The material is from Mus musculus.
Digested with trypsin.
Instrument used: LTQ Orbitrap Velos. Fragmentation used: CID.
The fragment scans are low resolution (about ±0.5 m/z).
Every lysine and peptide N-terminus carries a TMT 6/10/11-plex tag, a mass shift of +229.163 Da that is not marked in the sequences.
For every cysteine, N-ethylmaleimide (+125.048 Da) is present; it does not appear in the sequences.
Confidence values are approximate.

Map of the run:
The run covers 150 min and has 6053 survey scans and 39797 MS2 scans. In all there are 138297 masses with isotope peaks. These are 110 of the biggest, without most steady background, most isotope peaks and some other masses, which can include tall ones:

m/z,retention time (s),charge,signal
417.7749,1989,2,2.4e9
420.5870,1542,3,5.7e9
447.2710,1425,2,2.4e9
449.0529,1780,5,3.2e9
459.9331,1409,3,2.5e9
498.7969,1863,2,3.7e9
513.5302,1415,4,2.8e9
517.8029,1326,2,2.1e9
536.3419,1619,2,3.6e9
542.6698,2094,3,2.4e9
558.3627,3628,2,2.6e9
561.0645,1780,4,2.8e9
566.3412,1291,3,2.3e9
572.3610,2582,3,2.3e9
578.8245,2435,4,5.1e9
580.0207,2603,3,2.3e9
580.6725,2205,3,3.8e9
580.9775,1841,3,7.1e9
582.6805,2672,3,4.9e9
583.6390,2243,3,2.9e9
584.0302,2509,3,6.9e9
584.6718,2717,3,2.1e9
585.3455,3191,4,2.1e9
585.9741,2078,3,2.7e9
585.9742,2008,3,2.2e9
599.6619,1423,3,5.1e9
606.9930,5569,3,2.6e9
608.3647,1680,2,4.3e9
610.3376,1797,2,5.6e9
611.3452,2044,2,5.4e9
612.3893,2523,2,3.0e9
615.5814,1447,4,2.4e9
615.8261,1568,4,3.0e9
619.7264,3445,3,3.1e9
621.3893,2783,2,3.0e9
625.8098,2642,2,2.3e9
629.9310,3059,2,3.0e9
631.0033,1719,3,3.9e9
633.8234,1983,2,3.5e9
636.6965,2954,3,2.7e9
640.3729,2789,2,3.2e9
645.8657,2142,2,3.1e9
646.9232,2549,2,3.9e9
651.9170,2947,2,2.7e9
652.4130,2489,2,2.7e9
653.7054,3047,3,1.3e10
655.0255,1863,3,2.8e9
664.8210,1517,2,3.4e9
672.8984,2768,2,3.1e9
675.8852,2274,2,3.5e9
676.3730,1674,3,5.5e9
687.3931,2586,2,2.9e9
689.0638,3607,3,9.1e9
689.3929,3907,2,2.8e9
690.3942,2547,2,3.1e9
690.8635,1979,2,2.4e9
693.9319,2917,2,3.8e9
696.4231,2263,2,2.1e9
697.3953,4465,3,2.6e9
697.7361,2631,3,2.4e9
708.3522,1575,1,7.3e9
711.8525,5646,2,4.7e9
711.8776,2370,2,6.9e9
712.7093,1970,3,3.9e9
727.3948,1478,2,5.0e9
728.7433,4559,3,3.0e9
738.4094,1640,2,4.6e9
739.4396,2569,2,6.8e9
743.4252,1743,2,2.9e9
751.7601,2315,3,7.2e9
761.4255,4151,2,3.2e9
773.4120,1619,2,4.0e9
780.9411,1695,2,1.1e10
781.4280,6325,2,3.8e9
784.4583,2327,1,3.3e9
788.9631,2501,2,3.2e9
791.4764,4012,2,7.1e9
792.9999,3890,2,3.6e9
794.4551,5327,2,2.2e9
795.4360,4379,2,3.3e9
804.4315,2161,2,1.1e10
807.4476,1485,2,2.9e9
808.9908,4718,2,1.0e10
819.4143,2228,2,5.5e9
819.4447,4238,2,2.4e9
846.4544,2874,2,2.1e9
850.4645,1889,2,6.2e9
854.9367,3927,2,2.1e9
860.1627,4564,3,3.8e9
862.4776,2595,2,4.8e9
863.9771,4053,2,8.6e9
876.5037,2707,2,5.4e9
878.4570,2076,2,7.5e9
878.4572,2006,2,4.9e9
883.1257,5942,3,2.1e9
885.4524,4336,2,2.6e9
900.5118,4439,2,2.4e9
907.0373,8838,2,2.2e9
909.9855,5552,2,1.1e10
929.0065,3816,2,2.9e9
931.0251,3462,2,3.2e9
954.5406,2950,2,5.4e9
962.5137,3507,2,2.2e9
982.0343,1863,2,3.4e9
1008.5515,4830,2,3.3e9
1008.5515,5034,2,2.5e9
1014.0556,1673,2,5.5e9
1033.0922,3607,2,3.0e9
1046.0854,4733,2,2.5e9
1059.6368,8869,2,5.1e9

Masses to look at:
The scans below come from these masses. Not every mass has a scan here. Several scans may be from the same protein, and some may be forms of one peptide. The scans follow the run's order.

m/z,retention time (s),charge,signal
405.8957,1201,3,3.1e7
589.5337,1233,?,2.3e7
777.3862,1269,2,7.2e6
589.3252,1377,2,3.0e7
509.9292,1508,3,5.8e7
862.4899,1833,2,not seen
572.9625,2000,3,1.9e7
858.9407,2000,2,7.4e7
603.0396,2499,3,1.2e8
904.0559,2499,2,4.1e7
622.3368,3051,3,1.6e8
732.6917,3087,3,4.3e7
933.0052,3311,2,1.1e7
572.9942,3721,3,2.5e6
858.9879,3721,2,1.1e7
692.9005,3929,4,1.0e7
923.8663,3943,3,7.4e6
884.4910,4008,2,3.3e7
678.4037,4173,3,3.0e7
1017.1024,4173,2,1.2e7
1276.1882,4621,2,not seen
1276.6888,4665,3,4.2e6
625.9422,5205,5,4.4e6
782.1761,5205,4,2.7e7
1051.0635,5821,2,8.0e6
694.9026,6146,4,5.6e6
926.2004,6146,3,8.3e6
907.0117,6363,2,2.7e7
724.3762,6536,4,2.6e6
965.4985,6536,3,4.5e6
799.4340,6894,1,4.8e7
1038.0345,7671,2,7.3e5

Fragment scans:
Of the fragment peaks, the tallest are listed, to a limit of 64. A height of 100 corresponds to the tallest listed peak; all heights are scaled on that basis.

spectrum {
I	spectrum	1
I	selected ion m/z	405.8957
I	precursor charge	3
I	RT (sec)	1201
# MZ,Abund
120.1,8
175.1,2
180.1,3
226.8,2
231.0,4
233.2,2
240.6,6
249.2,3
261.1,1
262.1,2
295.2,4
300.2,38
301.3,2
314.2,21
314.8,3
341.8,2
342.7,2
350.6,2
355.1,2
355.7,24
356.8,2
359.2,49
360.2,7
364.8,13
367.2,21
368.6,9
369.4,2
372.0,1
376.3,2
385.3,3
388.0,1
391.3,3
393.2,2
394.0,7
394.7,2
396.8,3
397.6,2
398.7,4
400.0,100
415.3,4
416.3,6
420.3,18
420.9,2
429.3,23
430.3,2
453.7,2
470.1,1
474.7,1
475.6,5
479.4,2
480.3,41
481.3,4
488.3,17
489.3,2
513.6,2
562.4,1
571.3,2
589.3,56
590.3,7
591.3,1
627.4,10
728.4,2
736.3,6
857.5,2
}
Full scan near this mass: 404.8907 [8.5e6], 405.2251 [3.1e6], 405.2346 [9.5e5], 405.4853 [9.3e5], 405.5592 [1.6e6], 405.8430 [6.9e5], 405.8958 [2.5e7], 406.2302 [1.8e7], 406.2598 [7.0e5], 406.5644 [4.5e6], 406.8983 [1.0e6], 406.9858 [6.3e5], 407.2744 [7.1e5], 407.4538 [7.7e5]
First choice: HLFTEPSR, probability 99%
Source protein: Transmembrane protein 135 (Tmem135, Q9CYV5)
Annotated peaks: y1 175.1, y3 359.2, y3^2+ 180.1, y4 488.3, y5 589.3, y5^2+ 295.2, y6 736.3, y6^2+ 368.6, b1 367.2, b2 480.3, b2^2+ 240.6, b3 627.4, b3^2+ 314.2, b4^2+ 364.8, b5 857.5, b5^2+ 429.3, y7-H2O^2+ 416.3, b4-H2O^2+ 355.7, b5-H2O^2+ 420.3, precursor-H2O^3+ 400.0, F immonium 120.1, y3 M+1 360.2, b2 M+1 481.3, y4 M+1 489.3, y5 M+1 590.3

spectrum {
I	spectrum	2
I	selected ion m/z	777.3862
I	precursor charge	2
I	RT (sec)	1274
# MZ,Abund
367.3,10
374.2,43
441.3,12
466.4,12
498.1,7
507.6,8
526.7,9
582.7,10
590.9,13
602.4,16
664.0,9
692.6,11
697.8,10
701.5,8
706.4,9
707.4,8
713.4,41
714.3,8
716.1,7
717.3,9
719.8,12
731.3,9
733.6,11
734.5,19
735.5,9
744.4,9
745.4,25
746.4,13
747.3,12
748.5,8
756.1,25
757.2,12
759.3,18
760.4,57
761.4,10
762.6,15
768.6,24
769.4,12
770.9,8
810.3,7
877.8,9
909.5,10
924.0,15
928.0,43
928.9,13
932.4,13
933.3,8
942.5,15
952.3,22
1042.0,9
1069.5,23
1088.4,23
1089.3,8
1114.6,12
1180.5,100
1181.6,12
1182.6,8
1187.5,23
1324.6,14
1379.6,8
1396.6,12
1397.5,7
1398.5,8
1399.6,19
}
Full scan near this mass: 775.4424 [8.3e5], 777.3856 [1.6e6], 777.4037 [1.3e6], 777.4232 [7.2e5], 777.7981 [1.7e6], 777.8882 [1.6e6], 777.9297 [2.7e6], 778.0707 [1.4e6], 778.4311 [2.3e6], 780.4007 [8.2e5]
First choice: HVCEELDAQR, probability 99%
Source protein: Golgin subfamily A member 4 (Golga4, Q91VW5)
Annotated peaks: y3 374.2, y5 602.4, y6 731.3, y8 1088.4, y9 1187.5, b1 367.3, b2 466.4, b5 952.3, b7 1180.5, b9 1379.6, precursor-H2O^2+ 768.6, y8 M+1 1089.3, b7 M+1 1181.6

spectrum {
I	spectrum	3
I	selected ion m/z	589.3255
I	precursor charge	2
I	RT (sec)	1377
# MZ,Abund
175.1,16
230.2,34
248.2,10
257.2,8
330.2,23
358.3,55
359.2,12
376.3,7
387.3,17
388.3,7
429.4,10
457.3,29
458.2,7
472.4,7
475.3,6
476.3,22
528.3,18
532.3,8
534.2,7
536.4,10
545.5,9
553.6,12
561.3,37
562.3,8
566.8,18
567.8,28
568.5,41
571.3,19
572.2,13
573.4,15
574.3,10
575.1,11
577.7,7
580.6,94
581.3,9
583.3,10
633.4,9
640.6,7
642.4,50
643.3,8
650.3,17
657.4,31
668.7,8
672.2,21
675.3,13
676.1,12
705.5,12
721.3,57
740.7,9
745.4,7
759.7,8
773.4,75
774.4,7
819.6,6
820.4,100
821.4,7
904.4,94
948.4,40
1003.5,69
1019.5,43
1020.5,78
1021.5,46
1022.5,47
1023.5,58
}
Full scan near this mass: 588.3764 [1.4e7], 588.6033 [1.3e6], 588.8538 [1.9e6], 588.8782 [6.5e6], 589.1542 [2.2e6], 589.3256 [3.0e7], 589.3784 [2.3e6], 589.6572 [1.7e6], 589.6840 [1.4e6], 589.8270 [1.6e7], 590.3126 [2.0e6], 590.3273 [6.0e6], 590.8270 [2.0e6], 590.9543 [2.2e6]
First choice: QVANMMVR, probability 99%
Source protein: Vacuolar protein sorting-associated protein 33A (Vps33a, Q9D2N9)
Annotated peaks: y1 175.1, y4 536.4, y5 650.3, y6 721.3, y7 820.4, b1 358.3, b2 457.3, b3 528.3, b4 642.4, b5 773.4, b6 904.4, b7 1003.5, y2-NH3 257.2, y3-H2O 387.3, a1 330.2, a2 429.4, a5 745.4, precursor-H2O^2+ 580.6, b1 M+1 359.2, b2 M+1 458.2, b4 M+1 643.3, b5 M+1 774.4, y7 M+1 821.4

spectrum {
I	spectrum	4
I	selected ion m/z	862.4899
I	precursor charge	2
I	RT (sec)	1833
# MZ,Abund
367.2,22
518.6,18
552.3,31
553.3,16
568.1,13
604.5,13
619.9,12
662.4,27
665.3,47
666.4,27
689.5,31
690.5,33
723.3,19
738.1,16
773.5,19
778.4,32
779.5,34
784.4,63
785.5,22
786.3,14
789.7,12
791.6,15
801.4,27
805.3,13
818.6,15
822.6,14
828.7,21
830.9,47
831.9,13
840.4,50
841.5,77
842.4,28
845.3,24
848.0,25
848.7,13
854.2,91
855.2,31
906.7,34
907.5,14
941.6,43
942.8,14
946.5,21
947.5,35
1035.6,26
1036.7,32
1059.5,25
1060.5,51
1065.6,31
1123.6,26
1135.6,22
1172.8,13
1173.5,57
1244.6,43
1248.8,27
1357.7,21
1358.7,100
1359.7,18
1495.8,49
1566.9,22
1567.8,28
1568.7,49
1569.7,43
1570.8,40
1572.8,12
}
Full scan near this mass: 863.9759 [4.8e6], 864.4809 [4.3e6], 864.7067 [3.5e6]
First choice: HNALIQEVISQSR, probability 99%
Source protein: Cullin-2 (Cul2, Q9D4H8)
Annotated peaks: y6 689.5, y7 818.6, y8 946.5, y9 1059.5, y10 1172.8, y12 1357.7, b1 367.2, b3 552.3, b4 665.3, b5 778.4, b6 906.7, b7 1035.6, b7^2+ 518.6, b8^2+ 568.1, y7-NH3 801.4, b6 M+1 907.5

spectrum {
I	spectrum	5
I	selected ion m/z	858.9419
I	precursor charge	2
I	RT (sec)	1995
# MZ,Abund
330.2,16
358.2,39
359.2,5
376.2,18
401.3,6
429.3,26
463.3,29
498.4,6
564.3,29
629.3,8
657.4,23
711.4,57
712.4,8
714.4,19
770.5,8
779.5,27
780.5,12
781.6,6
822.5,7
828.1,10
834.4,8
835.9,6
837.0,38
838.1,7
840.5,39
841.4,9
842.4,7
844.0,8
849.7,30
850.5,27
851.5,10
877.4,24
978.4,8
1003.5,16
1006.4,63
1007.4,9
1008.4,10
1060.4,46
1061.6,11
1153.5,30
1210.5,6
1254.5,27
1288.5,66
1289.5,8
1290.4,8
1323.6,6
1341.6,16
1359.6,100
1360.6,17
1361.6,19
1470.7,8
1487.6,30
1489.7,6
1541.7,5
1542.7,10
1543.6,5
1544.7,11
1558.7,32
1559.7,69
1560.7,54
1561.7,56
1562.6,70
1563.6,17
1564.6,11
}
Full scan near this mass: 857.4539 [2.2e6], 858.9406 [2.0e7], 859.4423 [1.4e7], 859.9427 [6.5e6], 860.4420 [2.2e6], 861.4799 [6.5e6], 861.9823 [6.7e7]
First choice: QACGYEFTSK, probability 99%
Source protein: Cullin-2 (Cul2, Q9D4H8)
Annotated peaks: y1 376.2, y2 463.3, y3 564.3, y4 711.4, y5 840.5, y6 1003.5, y7 1060.4, y8 1288.5, y9 1359.6, b1 358.2, b2 429.3, b3 657.4, b4 714.4, b5 877.4, b6 1006.4, b7 1153.5, b8 1254.5, b9 1341.6, y5-H2O 822.5, b9-H2O 1323.6, a1 330.2, a2 401.3, a3 629.3, a6 978.4, y4 M+1 712.4, y5 M+1 841.4, b6 M+1 1007.4, y7 M+1 1061.6, y8 M+1 1289.5, y9 M+1 1360.6

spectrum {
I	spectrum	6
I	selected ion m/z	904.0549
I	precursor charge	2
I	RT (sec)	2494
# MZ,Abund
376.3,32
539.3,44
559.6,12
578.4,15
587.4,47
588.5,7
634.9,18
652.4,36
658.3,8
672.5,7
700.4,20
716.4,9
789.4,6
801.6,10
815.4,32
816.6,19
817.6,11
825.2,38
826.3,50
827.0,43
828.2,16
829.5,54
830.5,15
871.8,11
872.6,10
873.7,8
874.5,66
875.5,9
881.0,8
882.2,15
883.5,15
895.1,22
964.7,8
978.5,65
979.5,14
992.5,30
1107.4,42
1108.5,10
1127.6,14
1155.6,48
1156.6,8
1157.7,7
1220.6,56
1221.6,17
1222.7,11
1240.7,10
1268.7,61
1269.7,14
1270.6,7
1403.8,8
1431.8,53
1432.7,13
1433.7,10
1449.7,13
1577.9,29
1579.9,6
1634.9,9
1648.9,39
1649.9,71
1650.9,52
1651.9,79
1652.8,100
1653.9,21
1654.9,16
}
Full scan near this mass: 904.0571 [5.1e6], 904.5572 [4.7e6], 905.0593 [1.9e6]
First choice: KLEYYLYK, probability 99%
Source protein: Transmembrane protein 135 (Tmem135, Q9CYV5)
Annotated peaks: y1 376.3, y2 539.3, y3 652.4, y4 815.4, y5 978.5, y6 1107.4, y7 1220.6, b1 587.4, b2 700.4, b3 829.5, b4 992.5, b5 1155.6, b5^2+ 578.4, b6 1268.7, b6^2+ 634.9, b7 1431.8, b7^2+ 716.4, a2 672.5, a3 801.6, a4 964.7, a6 1240.7, a7 1403.8, precursor-H2O^2+ 895.1, b1 M+1 588.5, y4 M+1 816.6, b3 M+1 830.5, y5 M+1 979.5, y6 M+1 1108.5, b5 M+1 1156.6, y7 M+1 1221.6, b6 M+1 1269.7, b7 M+1 1432.7

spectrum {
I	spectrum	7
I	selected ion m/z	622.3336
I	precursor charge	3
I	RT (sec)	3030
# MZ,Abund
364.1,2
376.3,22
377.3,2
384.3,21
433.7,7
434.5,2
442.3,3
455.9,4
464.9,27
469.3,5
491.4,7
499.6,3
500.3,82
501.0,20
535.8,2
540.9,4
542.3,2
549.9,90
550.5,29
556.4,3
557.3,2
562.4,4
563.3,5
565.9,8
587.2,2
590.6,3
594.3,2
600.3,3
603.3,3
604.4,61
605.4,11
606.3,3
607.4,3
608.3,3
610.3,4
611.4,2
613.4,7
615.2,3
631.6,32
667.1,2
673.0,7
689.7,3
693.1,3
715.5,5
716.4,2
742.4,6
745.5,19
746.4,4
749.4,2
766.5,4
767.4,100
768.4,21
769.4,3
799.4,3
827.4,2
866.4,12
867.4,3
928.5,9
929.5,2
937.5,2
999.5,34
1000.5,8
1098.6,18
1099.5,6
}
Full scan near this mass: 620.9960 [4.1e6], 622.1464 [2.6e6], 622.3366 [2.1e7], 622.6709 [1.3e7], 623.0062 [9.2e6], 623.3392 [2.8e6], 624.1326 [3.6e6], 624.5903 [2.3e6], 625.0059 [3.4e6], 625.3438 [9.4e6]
First choice: LVNADGEAVYCK, probability 90%
Source protein: Catalase (Cat, P24270)
Annotated peaks: y1 376.3, y2 604.4, y3 767.4, y3^2+ 384.3, y4 866.4, y5 937.5, y7^2+ 562.4, b2 442.3, b3 556.4, b5 742.4, b6 799.4, b7 928.5, b7^2+ 464.9, b8 999.5, b8^2+ 500.3, b9 1098.6, b9^2+ 549.9, b10^2+ 631.6, b11^2+ 745.5, y3-H2O 749.4, y1 M+1 377.3, y2 M+1 605.4, y3 M+1 768.4, y4 M+1 867.4, b7 M+1 929.5, b8 M+1 1000.5, b9 M+1 1099.5

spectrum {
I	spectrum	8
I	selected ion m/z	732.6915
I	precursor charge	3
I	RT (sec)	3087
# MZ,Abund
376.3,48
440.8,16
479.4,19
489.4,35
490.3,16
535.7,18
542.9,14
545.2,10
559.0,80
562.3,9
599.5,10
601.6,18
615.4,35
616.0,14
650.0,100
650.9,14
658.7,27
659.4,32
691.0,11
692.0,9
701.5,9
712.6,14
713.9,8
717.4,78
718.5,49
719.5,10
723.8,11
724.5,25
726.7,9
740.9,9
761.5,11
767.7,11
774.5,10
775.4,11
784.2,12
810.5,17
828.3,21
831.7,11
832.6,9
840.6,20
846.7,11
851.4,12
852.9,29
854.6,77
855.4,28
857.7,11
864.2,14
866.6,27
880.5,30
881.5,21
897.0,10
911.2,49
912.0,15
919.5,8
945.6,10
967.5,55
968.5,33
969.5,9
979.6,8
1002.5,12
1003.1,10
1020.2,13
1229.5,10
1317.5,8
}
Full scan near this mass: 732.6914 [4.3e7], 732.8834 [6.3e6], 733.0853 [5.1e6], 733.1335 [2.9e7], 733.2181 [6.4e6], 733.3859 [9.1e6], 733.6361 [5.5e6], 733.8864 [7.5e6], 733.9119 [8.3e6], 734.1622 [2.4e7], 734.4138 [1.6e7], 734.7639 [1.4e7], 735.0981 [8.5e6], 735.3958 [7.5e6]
First choice: HYEDNCISYCIK, probability 99%
Source protein: Transmembrane protein 135 (Tmem135, Q9CYV5)
Annotated peaks: y1 376.3, y2 489.4, y3 717.4, y4 880.5, y4^2+ 440.8, y5 967.5, b4 774.5, b6^2+ 559.0, b7 1229.5, b7^2+ 615.4, b8^2+ 658.7, b10^2+ 854.6, b11^2+ 911.2, b8-H2O^2+ 650.0, precursor-H2O^3+ 726.7, y4 M+1 881.5, y5 M+1 968.5

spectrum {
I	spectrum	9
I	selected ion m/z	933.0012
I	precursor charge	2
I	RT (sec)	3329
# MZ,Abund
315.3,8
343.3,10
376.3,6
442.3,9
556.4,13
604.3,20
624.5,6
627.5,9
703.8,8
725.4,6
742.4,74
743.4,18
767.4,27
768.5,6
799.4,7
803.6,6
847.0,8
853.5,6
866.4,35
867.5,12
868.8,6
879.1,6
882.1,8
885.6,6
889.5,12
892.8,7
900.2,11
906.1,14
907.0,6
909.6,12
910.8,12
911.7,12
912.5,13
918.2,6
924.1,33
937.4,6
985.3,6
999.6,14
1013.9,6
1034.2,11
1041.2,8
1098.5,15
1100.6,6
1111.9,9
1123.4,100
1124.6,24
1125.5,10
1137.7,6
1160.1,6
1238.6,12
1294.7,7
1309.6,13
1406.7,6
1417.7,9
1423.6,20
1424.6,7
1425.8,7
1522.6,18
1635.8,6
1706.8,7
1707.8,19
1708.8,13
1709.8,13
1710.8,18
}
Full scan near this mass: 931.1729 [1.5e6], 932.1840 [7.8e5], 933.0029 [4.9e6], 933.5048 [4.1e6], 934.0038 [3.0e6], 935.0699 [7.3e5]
The same neutral mass as scan 7, in a different charge state, but 5 min later. Shared peaks include that scan's b6, b8, b9, y1, y2, y3, y4 and y5.
First choice: LVNADGEAVYCK, probability 99%
Source protein: Catalase (Cat, P24270)
Annotated peaks: y1 376.3, y2 604.3, y3 767.4, y4 866.4, y5 937.4, y7 1123.4, y8 1238.6, y9 1309.6, y10 1423.6, y11 1522.6, b1 343.3, b2 442.3, b3 556.4, b4 627.5, b5 742.4, b6 799.4, b8 999.6, b9 1098.5, y10-NH3 1406.7, b5-NH3 725.4, a1 315.3, precursor-H2O^2+ 924.1, b5 M+1 743.4, y3 M+1 768.5, y4 M+1 867.5, y7 M+1 1124.6, y10 M+1 1424.6

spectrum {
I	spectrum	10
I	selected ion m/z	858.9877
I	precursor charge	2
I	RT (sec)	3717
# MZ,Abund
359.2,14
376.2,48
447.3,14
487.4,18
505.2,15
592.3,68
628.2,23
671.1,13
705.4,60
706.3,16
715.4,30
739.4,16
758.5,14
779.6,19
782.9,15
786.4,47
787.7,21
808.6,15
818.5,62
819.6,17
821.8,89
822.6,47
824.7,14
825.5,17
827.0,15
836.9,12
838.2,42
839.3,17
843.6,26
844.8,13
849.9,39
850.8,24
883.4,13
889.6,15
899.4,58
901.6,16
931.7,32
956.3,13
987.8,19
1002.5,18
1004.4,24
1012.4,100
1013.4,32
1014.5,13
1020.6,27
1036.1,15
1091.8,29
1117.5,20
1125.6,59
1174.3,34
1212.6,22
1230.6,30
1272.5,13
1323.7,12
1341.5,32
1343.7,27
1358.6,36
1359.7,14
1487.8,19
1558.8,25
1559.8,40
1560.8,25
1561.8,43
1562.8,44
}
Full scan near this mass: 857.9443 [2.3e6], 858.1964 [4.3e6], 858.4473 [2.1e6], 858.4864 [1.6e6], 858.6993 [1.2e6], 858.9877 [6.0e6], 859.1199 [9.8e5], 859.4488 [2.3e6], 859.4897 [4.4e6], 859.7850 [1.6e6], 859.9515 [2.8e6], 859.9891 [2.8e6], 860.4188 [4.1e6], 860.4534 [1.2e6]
First choice: EQCALLLSEK, probability 99%
Source protein: Golgin subfamily A member 4 (Golga4, Q91VW5)
Annotated peaks: y1 376.2, y2 505.2, y3 592.3, y4 705.4, y5 818.5, y6 931.7, y7 1002.5, y8 1230.6, y9 1358.6, b1 359.2, b2 487.4, b3 715.4, b4 786.4, b5 899.4, b6 1012.4, b7 1125.6, b8 1212.6, b9 1341.5, b9-H2O 1323.7, precursor-H2O^2+ 849.9, y4 M+1 706.3, y5 M+1 819.6, b6 M+1 1013.4, y9 M+1 1359.7

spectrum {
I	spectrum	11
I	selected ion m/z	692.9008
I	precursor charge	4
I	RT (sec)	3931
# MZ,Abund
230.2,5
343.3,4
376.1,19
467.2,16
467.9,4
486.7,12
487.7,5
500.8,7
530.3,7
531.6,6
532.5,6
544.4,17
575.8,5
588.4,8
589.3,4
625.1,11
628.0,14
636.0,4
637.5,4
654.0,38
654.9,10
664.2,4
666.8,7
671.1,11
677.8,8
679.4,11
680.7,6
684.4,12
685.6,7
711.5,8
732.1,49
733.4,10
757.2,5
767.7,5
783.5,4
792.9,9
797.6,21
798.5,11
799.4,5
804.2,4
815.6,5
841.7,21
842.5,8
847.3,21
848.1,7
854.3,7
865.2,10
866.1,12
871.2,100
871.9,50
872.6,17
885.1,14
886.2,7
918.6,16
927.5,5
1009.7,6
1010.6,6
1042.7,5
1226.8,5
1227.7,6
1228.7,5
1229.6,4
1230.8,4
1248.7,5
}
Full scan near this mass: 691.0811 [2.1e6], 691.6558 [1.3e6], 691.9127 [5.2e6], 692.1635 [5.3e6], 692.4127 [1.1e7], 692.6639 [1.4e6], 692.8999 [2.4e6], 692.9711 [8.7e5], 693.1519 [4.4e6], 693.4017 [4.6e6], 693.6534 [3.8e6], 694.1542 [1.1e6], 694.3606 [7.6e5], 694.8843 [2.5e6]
First choice: YKSYSPYDMLESIKK, probability 99%
Source protein: Annexin A2 (Anxa2, P07356)
Annotated peaks: y4^2+ 467.2, y6^2+ 588.4, y7^2+ 654.0, y8^2+ 711.5, y10^2+ 841.7, y11^2+ 885.1, b4^2+ 500.8, b5^2+ 544.4, b8^2+ 732.1, b9^2+ 797.6, b11^2+ 918.6, y1 or b2^2+ 376.1, y2 or b2-NH3 733.4, y9^2+ or y14^3+ 792.9

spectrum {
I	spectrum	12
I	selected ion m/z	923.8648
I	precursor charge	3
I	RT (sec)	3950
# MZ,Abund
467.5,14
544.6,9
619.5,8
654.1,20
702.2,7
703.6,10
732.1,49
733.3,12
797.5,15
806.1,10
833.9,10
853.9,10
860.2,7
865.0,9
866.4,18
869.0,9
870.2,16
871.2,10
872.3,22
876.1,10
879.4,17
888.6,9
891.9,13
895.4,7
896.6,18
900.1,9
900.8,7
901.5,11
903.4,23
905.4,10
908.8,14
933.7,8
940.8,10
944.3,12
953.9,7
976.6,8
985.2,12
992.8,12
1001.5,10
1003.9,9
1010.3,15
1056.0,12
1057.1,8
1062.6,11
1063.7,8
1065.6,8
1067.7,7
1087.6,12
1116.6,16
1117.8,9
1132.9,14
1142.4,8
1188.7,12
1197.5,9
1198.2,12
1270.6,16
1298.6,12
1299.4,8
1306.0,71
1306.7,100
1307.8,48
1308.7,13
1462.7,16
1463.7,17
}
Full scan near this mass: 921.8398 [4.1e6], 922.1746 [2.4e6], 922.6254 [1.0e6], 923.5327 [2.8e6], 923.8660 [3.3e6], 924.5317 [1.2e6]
First choice: YKSYSPYDMLESIKK picked at isotope +1, probability 99%
Source protein: Annexin A2 (Anxa2, P07356)
Annotated peaks: y4 933.7, y4^2+ 467.5, y5 1062.6, y7 1306.7, y7^2+ 654.1, y13^2+ 1010.3, b5 1087.6, b5^2+ 544.6, b8 1462.7, b8^2+ 732.1, b9^2+ 797.5, b10^2+ 853.9, b14^2+ 1197.5, y5 M+1 1063.7, y7 M+1 1307.8, b8 M+1 1463.7

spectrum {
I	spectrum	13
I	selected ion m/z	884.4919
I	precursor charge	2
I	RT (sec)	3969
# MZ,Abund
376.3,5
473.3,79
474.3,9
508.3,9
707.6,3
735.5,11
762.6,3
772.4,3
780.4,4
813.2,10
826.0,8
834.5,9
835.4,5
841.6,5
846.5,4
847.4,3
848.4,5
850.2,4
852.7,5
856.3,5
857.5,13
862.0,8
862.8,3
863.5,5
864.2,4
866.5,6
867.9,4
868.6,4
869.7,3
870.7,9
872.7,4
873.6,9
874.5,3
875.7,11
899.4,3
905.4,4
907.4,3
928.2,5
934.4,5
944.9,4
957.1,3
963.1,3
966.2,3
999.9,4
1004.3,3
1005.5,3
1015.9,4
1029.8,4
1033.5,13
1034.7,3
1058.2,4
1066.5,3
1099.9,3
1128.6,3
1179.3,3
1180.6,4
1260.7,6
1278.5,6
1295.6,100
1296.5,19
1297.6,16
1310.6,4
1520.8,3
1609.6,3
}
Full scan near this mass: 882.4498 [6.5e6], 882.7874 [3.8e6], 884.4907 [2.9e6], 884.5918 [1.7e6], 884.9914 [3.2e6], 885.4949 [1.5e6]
First choice: YDNLVAQFDPK, probability 99%
Source protein: Histidine--tRNA ligase, mitochondrial (Hars2, Q99KK9)
Annotated peaks: y1 376.3, y2 473.3, y5 863.5, y9 1260.7, b2 508.3, b5 834.5, b6 905.4, b8 1180.6, b9 1295.6, y5-NH3 846.5, y8-H2O 1128.6, b9-NH3 1278.5, a7 1005.5, y4 or b4 735.5, y7 or b7 1033.5, precursor-H2O^2+ 875.7, y2 M+1 474.3, b5 M+1 835.4, y5-NH3 M+1 847.4, b9 M+1 1296.5

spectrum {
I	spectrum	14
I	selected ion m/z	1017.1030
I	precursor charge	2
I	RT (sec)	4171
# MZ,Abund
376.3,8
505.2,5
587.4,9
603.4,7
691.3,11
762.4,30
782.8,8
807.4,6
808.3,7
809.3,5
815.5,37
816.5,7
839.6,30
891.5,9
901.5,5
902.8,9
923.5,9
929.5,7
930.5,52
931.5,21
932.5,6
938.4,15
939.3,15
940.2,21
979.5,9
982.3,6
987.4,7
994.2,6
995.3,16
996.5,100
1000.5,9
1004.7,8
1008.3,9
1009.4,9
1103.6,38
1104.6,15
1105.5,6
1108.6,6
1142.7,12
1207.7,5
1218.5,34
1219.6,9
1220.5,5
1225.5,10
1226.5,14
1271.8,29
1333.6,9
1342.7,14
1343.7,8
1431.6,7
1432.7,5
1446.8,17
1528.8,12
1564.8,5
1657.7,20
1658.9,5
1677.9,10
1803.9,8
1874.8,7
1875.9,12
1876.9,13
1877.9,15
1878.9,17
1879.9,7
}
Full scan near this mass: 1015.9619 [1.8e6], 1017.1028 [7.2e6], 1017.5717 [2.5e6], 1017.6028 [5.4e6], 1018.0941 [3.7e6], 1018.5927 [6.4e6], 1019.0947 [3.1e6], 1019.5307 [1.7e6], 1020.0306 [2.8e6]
First choice: KLDDVIEAWEK, probability 99%
Source protein: Golgin subfamily A member 4 (Golga4, Q91VW5)
Annotated peaks: y1 376.3, y2 505.2, y3 691.3, y4 762.4, y5 891.5, y6 1004.7, y7 1103.6, y8 1218.5, y9 1333.6, y10 1446.8, b1 587.4, b3 815.5, b4 930.5, b6 1142.7, b7 1271.8, b8 1342.7, b9 1528.8, b10 1657.7, precursor-H2O^2+ 1008.3, b3 M+1 816.5, b4 M+1 931.5, y7 M+1 1104.6, y8 M+1 1219.6, b8 M+1 1343.7, b10 M+1 1658.9

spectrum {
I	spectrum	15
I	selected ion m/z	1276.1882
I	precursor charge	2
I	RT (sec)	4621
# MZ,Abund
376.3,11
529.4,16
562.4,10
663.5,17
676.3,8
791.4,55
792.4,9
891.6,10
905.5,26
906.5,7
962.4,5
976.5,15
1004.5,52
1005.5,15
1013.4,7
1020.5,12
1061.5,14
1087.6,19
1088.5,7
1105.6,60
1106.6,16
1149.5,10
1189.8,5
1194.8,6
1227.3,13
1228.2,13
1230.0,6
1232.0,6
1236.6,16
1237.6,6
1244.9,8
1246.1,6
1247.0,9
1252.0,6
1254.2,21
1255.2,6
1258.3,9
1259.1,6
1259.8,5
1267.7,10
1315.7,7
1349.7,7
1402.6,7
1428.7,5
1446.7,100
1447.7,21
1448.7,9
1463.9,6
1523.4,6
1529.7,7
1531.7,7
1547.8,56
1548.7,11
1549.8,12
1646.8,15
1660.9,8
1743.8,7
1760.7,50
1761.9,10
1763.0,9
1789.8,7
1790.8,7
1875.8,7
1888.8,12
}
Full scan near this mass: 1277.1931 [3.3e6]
First choice: VAEFN(+0.98)NVTPLSEEEVTSVK, probability 90% or VAEFNN(+0.98)VTPLSEEEVTSVK, probability 10%
Too few site-determining ions to place the modification firmly.
Source protein: Microtubule-associated protein 4 (Map4, P27546)
Annotated peaks (first sequence): y1 376.3, y3 562.4, y4 663.5, y6 891.6, y7 1020.5, y8 1149.5, y9 1236.6, y10 1349.7, y11 1446.7, y12 1547.8, y13 1646.8, y14 1760.7, b3 529.4, b4 676.3, b5 791.4, b6 905.5, b7 1004.5, b8 1105.6, b10 1315.7, b11 1402.6, b12 1531.7, b13 1660.9, b14 1789.8, b15 1888.8, y11-H2O 1428.7, y12-H2O 1529.7, y14-NH3 1743.8, b8-H2O 1087.6, a7 976.5, b5 M+1 792.4, b6 M+1 906.5, b7 M+1 1005.5, b8 M+1 1106.6, y9 M+1 1237.6, y11 M+1 1447.7, y12 M+1 1548.7, y14 M+1 1761.9, b14 M+1 1790.8

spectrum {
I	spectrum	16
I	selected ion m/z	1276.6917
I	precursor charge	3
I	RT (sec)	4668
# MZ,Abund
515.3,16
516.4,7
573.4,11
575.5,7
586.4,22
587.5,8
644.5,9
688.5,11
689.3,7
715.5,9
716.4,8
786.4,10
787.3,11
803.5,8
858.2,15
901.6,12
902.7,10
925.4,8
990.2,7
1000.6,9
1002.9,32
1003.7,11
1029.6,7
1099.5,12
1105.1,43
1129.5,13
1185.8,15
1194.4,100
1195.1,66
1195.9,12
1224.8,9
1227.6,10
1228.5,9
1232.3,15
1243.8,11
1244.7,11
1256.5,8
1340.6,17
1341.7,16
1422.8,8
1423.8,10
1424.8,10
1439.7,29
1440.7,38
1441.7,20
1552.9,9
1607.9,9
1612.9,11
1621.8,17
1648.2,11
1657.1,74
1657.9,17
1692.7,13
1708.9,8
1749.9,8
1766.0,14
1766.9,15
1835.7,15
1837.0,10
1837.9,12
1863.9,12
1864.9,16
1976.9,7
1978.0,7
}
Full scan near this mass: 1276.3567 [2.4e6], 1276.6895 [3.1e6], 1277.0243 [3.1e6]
First choice: DVAPPMEEEIVPGNDTTSPKETETTLPIK picked at isotope +2, probability 85%
Source protein: Microtubule-associated protein 4 (Map4, P27546)
Annotated peaks: y3 586.4, y6 901.6, y11^2+ 858.2, y14^2+ 1002.9, y18^2+ 1194.4, y19^2+ 1243.8, y25^2+ 1607.9, b3 515.3, b9 1227.6, b10 1340.6, b11 1439.7, b19^2+ 1105.1, b11-NH3 1422.8, b3 M+1 516.4, y3 M+1 587.5, b9 M+1 1228.5, b10 M+1 1341.7

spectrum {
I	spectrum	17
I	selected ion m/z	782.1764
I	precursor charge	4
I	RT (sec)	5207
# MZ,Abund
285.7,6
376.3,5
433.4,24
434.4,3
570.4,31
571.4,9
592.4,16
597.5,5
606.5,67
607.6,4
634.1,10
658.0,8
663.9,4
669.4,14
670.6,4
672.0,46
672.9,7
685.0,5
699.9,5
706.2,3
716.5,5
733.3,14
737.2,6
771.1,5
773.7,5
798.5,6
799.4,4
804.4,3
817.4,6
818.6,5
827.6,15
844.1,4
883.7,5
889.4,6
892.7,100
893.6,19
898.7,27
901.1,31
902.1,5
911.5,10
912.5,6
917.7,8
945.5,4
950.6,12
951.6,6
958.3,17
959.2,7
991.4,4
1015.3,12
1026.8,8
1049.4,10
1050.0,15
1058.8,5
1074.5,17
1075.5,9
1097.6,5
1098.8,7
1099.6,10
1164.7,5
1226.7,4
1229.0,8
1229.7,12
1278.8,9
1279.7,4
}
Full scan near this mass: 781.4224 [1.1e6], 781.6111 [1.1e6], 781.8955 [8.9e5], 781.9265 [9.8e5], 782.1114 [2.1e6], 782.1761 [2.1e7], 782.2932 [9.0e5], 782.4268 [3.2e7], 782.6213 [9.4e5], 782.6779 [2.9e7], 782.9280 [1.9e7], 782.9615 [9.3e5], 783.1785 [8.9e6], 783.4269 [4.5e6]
First choice: ATSNLTQEHMPTLFVESVLEVHGK, probability 99%
Source protein: Cullin-2 (Cul2, Q9D4H8)
Annotated peaks: y1 376.3, y2 433.4, y3 570.4, y3^2+ 285.7, y4 669.4, y5 798.5, y6 911.5, y8 1097.6, y9 1226.7, y13^2+ 844.1, y14^2+ 892.7, y15^2+ 958.3, y16^2+ 1026.8, b5 716.5, b6 817.4, b7 945.5, b8 1074.5, b9^2+ 606.5, b10^2+ 672.0, b12^2+ 771.1, b13^2+ 827.6, b14^2+ 901.1, b15^2+ 950.6, b16^2+ 1015.3, b17^2+ 1058.8, b19^2+ 1164.7, b21^2+ 1278.8, b22^3+ 898.7, y2 M+1 434.4, y3 M+1 571.4, y4 M+1 670.6, y6 M+1 912.5, b8 M+1 1075.5

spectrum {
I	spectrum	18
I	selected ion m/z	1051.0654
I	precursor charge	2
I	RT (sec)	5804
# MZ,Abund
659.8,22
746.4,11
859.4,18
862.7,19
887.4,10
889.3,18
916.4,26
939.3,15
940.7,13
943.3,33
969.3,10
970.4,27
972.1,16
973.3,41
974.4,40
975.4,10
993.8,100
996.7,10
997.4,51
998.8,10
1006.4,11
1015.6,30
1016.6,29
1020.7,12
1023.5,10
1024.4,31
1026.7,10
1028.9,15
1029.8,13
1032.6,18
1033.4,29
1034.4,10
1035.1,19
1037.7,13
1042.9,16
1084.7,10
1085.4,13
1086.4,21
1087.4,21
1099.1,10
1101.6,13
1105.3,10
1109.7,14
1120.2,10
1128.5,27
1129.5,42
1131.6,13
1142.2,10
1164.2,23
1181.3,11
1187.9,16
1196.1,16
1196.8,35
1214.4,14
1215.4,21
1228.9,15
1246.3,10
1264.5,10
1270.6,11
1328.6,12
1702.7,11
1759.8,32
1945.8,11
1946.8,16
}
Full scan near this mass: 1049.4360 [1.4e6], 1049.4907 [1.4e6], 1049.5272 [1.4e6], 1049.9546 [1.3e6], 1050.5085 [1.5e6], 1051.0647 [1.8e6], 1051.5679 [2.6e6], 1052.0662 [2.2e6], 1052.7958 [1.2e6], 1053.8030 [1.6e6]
First choice: LGPNYLQIPVNCPYR, probability 60%
Source protein: Catalase (Cat, P24270), if the peptide is right
Annotated peaks: y7 973.3, y8 1086.4, y9 1214.4, b6 887.4, b7 1015.6, b8 1128.5, b7-H2O 997.4, a5 746.4, a6 or y6-NH3 859.4

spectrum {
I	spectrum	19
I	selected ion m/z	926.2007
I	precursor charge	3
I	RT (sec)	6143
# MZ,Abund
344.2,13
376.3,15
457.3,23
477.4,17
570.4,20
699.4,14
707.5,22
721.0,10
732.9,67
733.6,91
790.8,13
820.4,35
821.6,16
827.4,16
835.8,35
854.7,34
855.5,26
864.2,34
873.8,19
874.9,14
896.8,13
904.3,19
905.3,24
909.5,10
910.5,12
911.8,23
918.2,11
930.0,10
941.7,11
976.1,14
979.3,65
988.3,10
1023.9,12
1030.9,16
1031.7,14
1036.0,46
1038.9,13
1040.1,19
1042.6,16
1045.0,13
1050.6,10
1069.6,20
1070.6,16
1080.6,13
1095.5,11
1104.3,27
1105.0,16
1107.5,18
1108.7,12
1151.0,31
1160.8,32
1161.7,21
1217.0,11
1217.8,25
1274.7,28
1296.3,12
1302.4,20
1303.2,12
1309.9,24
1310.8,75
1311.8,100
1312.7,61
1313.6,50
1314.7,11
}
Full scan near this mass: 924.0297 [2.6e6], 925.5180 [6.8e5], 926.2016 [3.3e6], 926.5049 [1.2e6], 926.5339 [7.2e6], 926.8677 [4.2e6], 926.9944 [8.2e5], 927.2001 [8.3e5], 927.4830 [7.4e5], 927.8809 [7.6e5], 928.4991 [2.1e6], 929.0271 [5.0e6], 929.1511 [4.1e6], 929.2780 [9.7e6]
First choice: NLIEQLEQDKGMVITETK, probability 99%
Source protein: Golgin subfamily A member 4 (Golga4, Q91VW5)
Annotated peaks: y1 376.3, y2 477.4, y4 707.5, y5 820.4, y7 1050.6, y8 1107.5, y9^2+ 732.9, y10^2+ 790.8, y11^2+ 854.7, y14^2+ 1040.1, y15^2+ 1104.3, y16^2+ 1160.8, y17^2+ 1217.0, b1 344.2, b2 457.3, b3 570.4, b4 699.4, b5 827.4, b7 1069.6, b10^2+ 835.8, b11^2+ 864.2, b12^2+ 930.0, b13^2+ 979.3, b14^2+ 1036.0, b16^2+ 1151.0, y5 M+1 821.6, b7 M+1 1070.6

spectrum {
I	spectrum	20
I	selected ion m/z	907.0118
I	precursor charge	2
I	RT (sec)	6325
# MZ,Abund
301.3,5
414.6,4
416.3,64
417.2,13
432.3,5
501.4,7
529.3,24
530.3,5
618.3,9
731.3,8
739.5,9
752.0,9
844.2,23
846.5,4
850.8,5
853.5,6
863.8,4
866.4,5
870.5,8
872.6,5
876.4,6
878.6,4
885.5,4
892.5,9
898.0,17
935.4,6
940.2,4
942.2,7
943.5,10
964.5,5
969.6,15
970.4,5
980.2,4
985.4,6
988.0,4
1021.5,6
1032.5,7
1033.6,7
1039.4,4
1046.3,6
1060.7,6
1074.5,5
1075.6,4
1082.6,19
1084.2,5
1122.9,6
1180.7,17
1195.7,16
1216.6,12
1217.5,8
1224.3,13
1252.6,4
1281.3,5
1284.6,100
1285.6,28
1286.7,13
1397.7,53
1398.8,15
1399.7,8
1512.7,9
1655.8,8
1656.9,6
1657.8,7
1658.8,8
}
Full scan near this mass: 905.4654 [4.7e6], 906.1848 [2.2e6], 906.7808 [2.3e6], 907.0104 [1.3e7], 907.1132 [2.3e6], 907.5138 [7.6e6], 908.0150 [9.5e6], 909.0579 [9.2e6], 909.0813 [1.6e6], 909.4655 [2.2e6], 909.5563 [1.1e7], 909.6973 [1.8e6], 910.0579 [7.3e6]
First choice: ADIPLMVIIGEQER, probability 99%
Source protein: Histidine--tRNA ligase, mitochondrial (Hars2, Q99KK9)
Annotated peaks: y3 432.3, y5 618.3, y6 731.3, y7 844.2, y8 943.5, y9 1074.5, y11 1284.6, y12 1397.7, y13 1512.7, b1 301.3, b2 416.3, b3 529.3, b5 739.5, b6 870.5, b7 969.6, b8 1082.6, b9 1195.7, b10 1252.6, a3 501.4, precursor-H2O^2+ 898.0, b2 M+1 417.2, b3 M+1 530.3, b7 M+1 970.4, y9 M+1 1075.6, y11 M+1 1285.6, y12 M+1 1398.8

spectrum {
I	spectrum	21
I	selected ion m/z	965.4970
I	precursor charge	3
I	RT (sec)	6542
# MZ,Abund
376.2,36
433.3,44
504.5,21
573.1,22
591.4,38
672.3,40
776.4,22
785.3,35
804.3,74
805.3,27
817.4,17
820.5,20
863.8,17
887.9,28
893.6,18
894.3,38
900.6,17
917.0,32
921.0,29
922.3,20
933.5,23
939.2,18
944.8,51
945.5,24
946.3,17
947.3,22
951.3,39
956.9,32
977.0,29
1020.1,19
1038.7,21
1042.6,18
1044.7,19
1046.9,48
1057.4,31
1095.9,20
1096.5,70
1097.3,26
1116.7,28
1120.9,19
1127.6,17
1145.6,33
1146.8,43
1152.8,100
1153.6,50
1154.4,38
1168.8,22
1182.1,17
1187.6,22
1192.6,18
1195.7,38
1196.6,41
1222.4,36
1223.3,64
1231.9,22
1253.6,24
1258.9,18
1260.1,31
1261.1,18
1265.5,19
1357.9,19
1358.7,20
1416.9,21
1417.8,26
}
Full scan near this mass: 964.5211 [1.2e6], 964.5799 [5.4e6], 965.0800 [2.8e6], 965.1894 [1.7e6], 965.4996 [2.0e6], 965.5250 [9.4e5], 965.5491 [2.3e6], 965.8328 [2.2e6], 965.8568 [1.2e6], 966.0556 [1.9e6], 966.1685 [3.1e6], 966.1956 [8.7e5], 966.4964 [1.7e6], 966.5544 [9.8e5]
First choice: ATEAMAPQLSLDNCYEVLSAGK, probability 90%
Source protein: Kelch repeat and BTB domain-containing protein 11 (Kbtbd11, Q8BNW9)
Annotated peaks: y1 376.2, y2 433.3, y3 504.5, y4 591.4, y14^2+ 933.5, b6 804.3, b11^2+ 672.3, b14^2+ 900.6, b16^2+ 1046.9, b17^2+ 1096.5, b18^2+ 1152.8, b20^2+ 1231.9, b21^2+ 1260.1, b6 M+1 805.3

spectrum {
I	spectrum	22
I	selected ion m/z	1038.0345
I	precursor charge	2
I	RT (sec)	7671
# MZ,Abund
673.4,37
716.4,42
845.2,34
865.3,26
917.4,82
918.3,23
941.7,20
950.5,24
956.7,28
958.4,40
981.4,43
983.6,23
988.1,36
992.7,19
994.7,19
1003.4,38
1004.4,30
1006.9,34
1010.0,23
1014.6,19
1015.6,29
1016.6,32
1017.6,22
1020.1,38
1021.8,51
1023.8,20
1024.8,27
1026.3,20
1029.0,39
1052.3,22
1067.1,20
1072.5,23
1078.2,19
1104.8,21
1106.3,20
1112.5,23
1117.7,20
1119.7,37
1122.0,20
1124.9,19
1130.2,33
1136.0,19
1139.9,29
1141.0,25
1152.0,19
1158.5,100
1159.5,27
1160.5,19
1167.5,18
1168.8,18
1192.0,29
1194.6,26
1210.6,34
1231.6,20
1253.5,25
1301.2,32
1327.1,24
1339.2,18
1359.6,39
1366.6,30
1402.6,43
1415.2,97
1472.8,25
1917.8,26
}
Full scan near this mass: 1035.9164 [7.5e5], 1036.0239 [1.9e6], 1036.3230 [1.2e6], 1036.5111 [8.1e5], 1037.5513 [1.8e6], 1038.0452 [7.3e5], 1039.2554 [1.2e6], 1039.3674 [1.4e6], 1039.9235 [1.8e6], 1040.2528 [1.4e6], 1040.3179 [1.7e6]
First choice: GLGTDEDSLIEIICSR, probability 90%
Source protein: Annexin A2 (Anxa2, P07356)
Annotated peaks: y5 716.4, y6 845.2, y7 958.4, y9 1158.5, y11 1402.6, b5 673.4, b7 917.4, b11 1359.6, b12 1472.8, precursor-H2O^2+ 1029.0, b7 M+1 918.3, y9 M+1 1159.5

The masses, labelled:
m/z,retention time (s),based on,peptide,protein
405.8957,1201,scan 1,HLFTEPSR,Tmem135
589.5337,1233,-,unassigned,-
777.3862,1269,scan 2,HVCEELDAQR,Golga4
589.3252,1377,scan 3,QVANMMVR,Vps33a
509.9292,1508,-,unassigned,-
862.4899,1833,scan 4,HNALIQEVISQSR,Cul2
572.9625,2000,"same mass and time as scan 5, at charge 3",QACGYEFTSK,Cul2
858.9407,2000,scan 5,QACGYEFTSK,Cul2
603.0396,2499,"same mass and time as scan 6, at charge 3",KLEYYLYK,Tmem135
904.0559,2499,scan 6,KLEYYLYK,Tmem135
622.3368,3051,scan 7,LVNADGEAVYCK,Cat
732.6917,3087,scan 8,HYEDNCISYCIK,Tmem135
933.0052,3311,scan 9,LVNADGEAVYCK,Cat
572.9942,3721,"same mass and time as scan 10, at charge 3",EQCALLLSEK,Golga4
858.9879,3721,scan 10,EQCALLLSEK,Golga4
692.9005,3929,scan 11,YKSYSPYDMLESIKK,Anxa2
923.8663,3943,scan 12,YKSYSPYDMLESIKK picked at isotope +1,Anxa2
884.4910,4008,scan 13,YDNLVAQFDPK,Hars2
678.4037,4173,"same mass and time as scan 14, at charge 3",KLDDVIEAWEK,Golga4
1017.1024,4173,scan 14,KLDDVIEAWEK,Golga4
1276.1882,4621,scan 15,VAEFN(+0.98)NVTPLSEEEVTSVK (site uncertain),Map4
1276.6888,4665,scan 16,DVAPPMEEEIVPGNDTTSPKETETTLPIK picked at isotope +2,Map4
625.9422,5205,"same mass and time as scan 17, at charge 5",ATSNLTQEHMPTLFVESVLEVHGK,Cul2
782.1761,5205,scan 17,ATSNLTQEHMPTLFVESVLEVHGK,Cul2
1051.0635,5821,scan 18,LGPNYLQIPVNCPYR (uncertain),"Cat, if the peptide is right"
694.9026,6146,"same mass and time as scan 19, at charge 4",NLIEQLEQDKGMVITETK,Golga4
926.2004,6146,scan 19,NLIEQLEQDKGMVITETK,Golga4
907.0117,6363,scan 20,ADIPLMVIIGEQER,Hars2
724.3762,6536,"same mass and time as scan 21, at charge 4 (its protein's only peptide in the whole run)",ATEAMAPQLSLDNCYEVLSAGK,Kbtbd11 (rests on one peptide)
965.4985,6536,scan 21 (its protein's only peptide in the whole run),ATEAMAPQLSLDNCYEVLSAGK,Kbtbd11 (rests on one peptide)
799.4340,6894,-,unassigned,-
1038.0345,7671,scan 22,GLGTDEDSLIEIICSR,Anxa2

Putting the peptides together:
- Scans 1, 6 and 8: 3 peptides of Transmembrane protein 135 (Tmem135, Q9CYV5). These scans cover residues 56-63, 245-256 and 280-287 of its 458 residues.
- Scans 2, 10, 14 and 19: 4 peptides of Golgin subfamily A member 4 (Golga4, Q91VW5). These scans cover residues 327-336, 373-390, 871-880 and 1054-1064 of its 2238 residues.
- Scans 4, 5 and 17: 3 peptides of Cullin-2 (Cul2, Q9D4H8). These scans cover residues 326-349, 463-472 and 696-708 of its 745 residues.
- Scans 11, 12 and 22: 2 peptides of Annexin A2 (Anxa2, P07356). These scans cover residues 120-135 and 232-246 of its 339 residues.
- Scans 13 and 20: 2 peptides of Histidine--tRNA ligase, mitochondrial (Hars2, Q99KK9). These scans cover residues 363-373 and 458-471 of its 505 residues.
- Scans 15 and 16: 2 peptides of Microtubule-associated protein 4 (Map4, P27546). These scans cover residues 328-356 and 496-514 of its 1125 residues.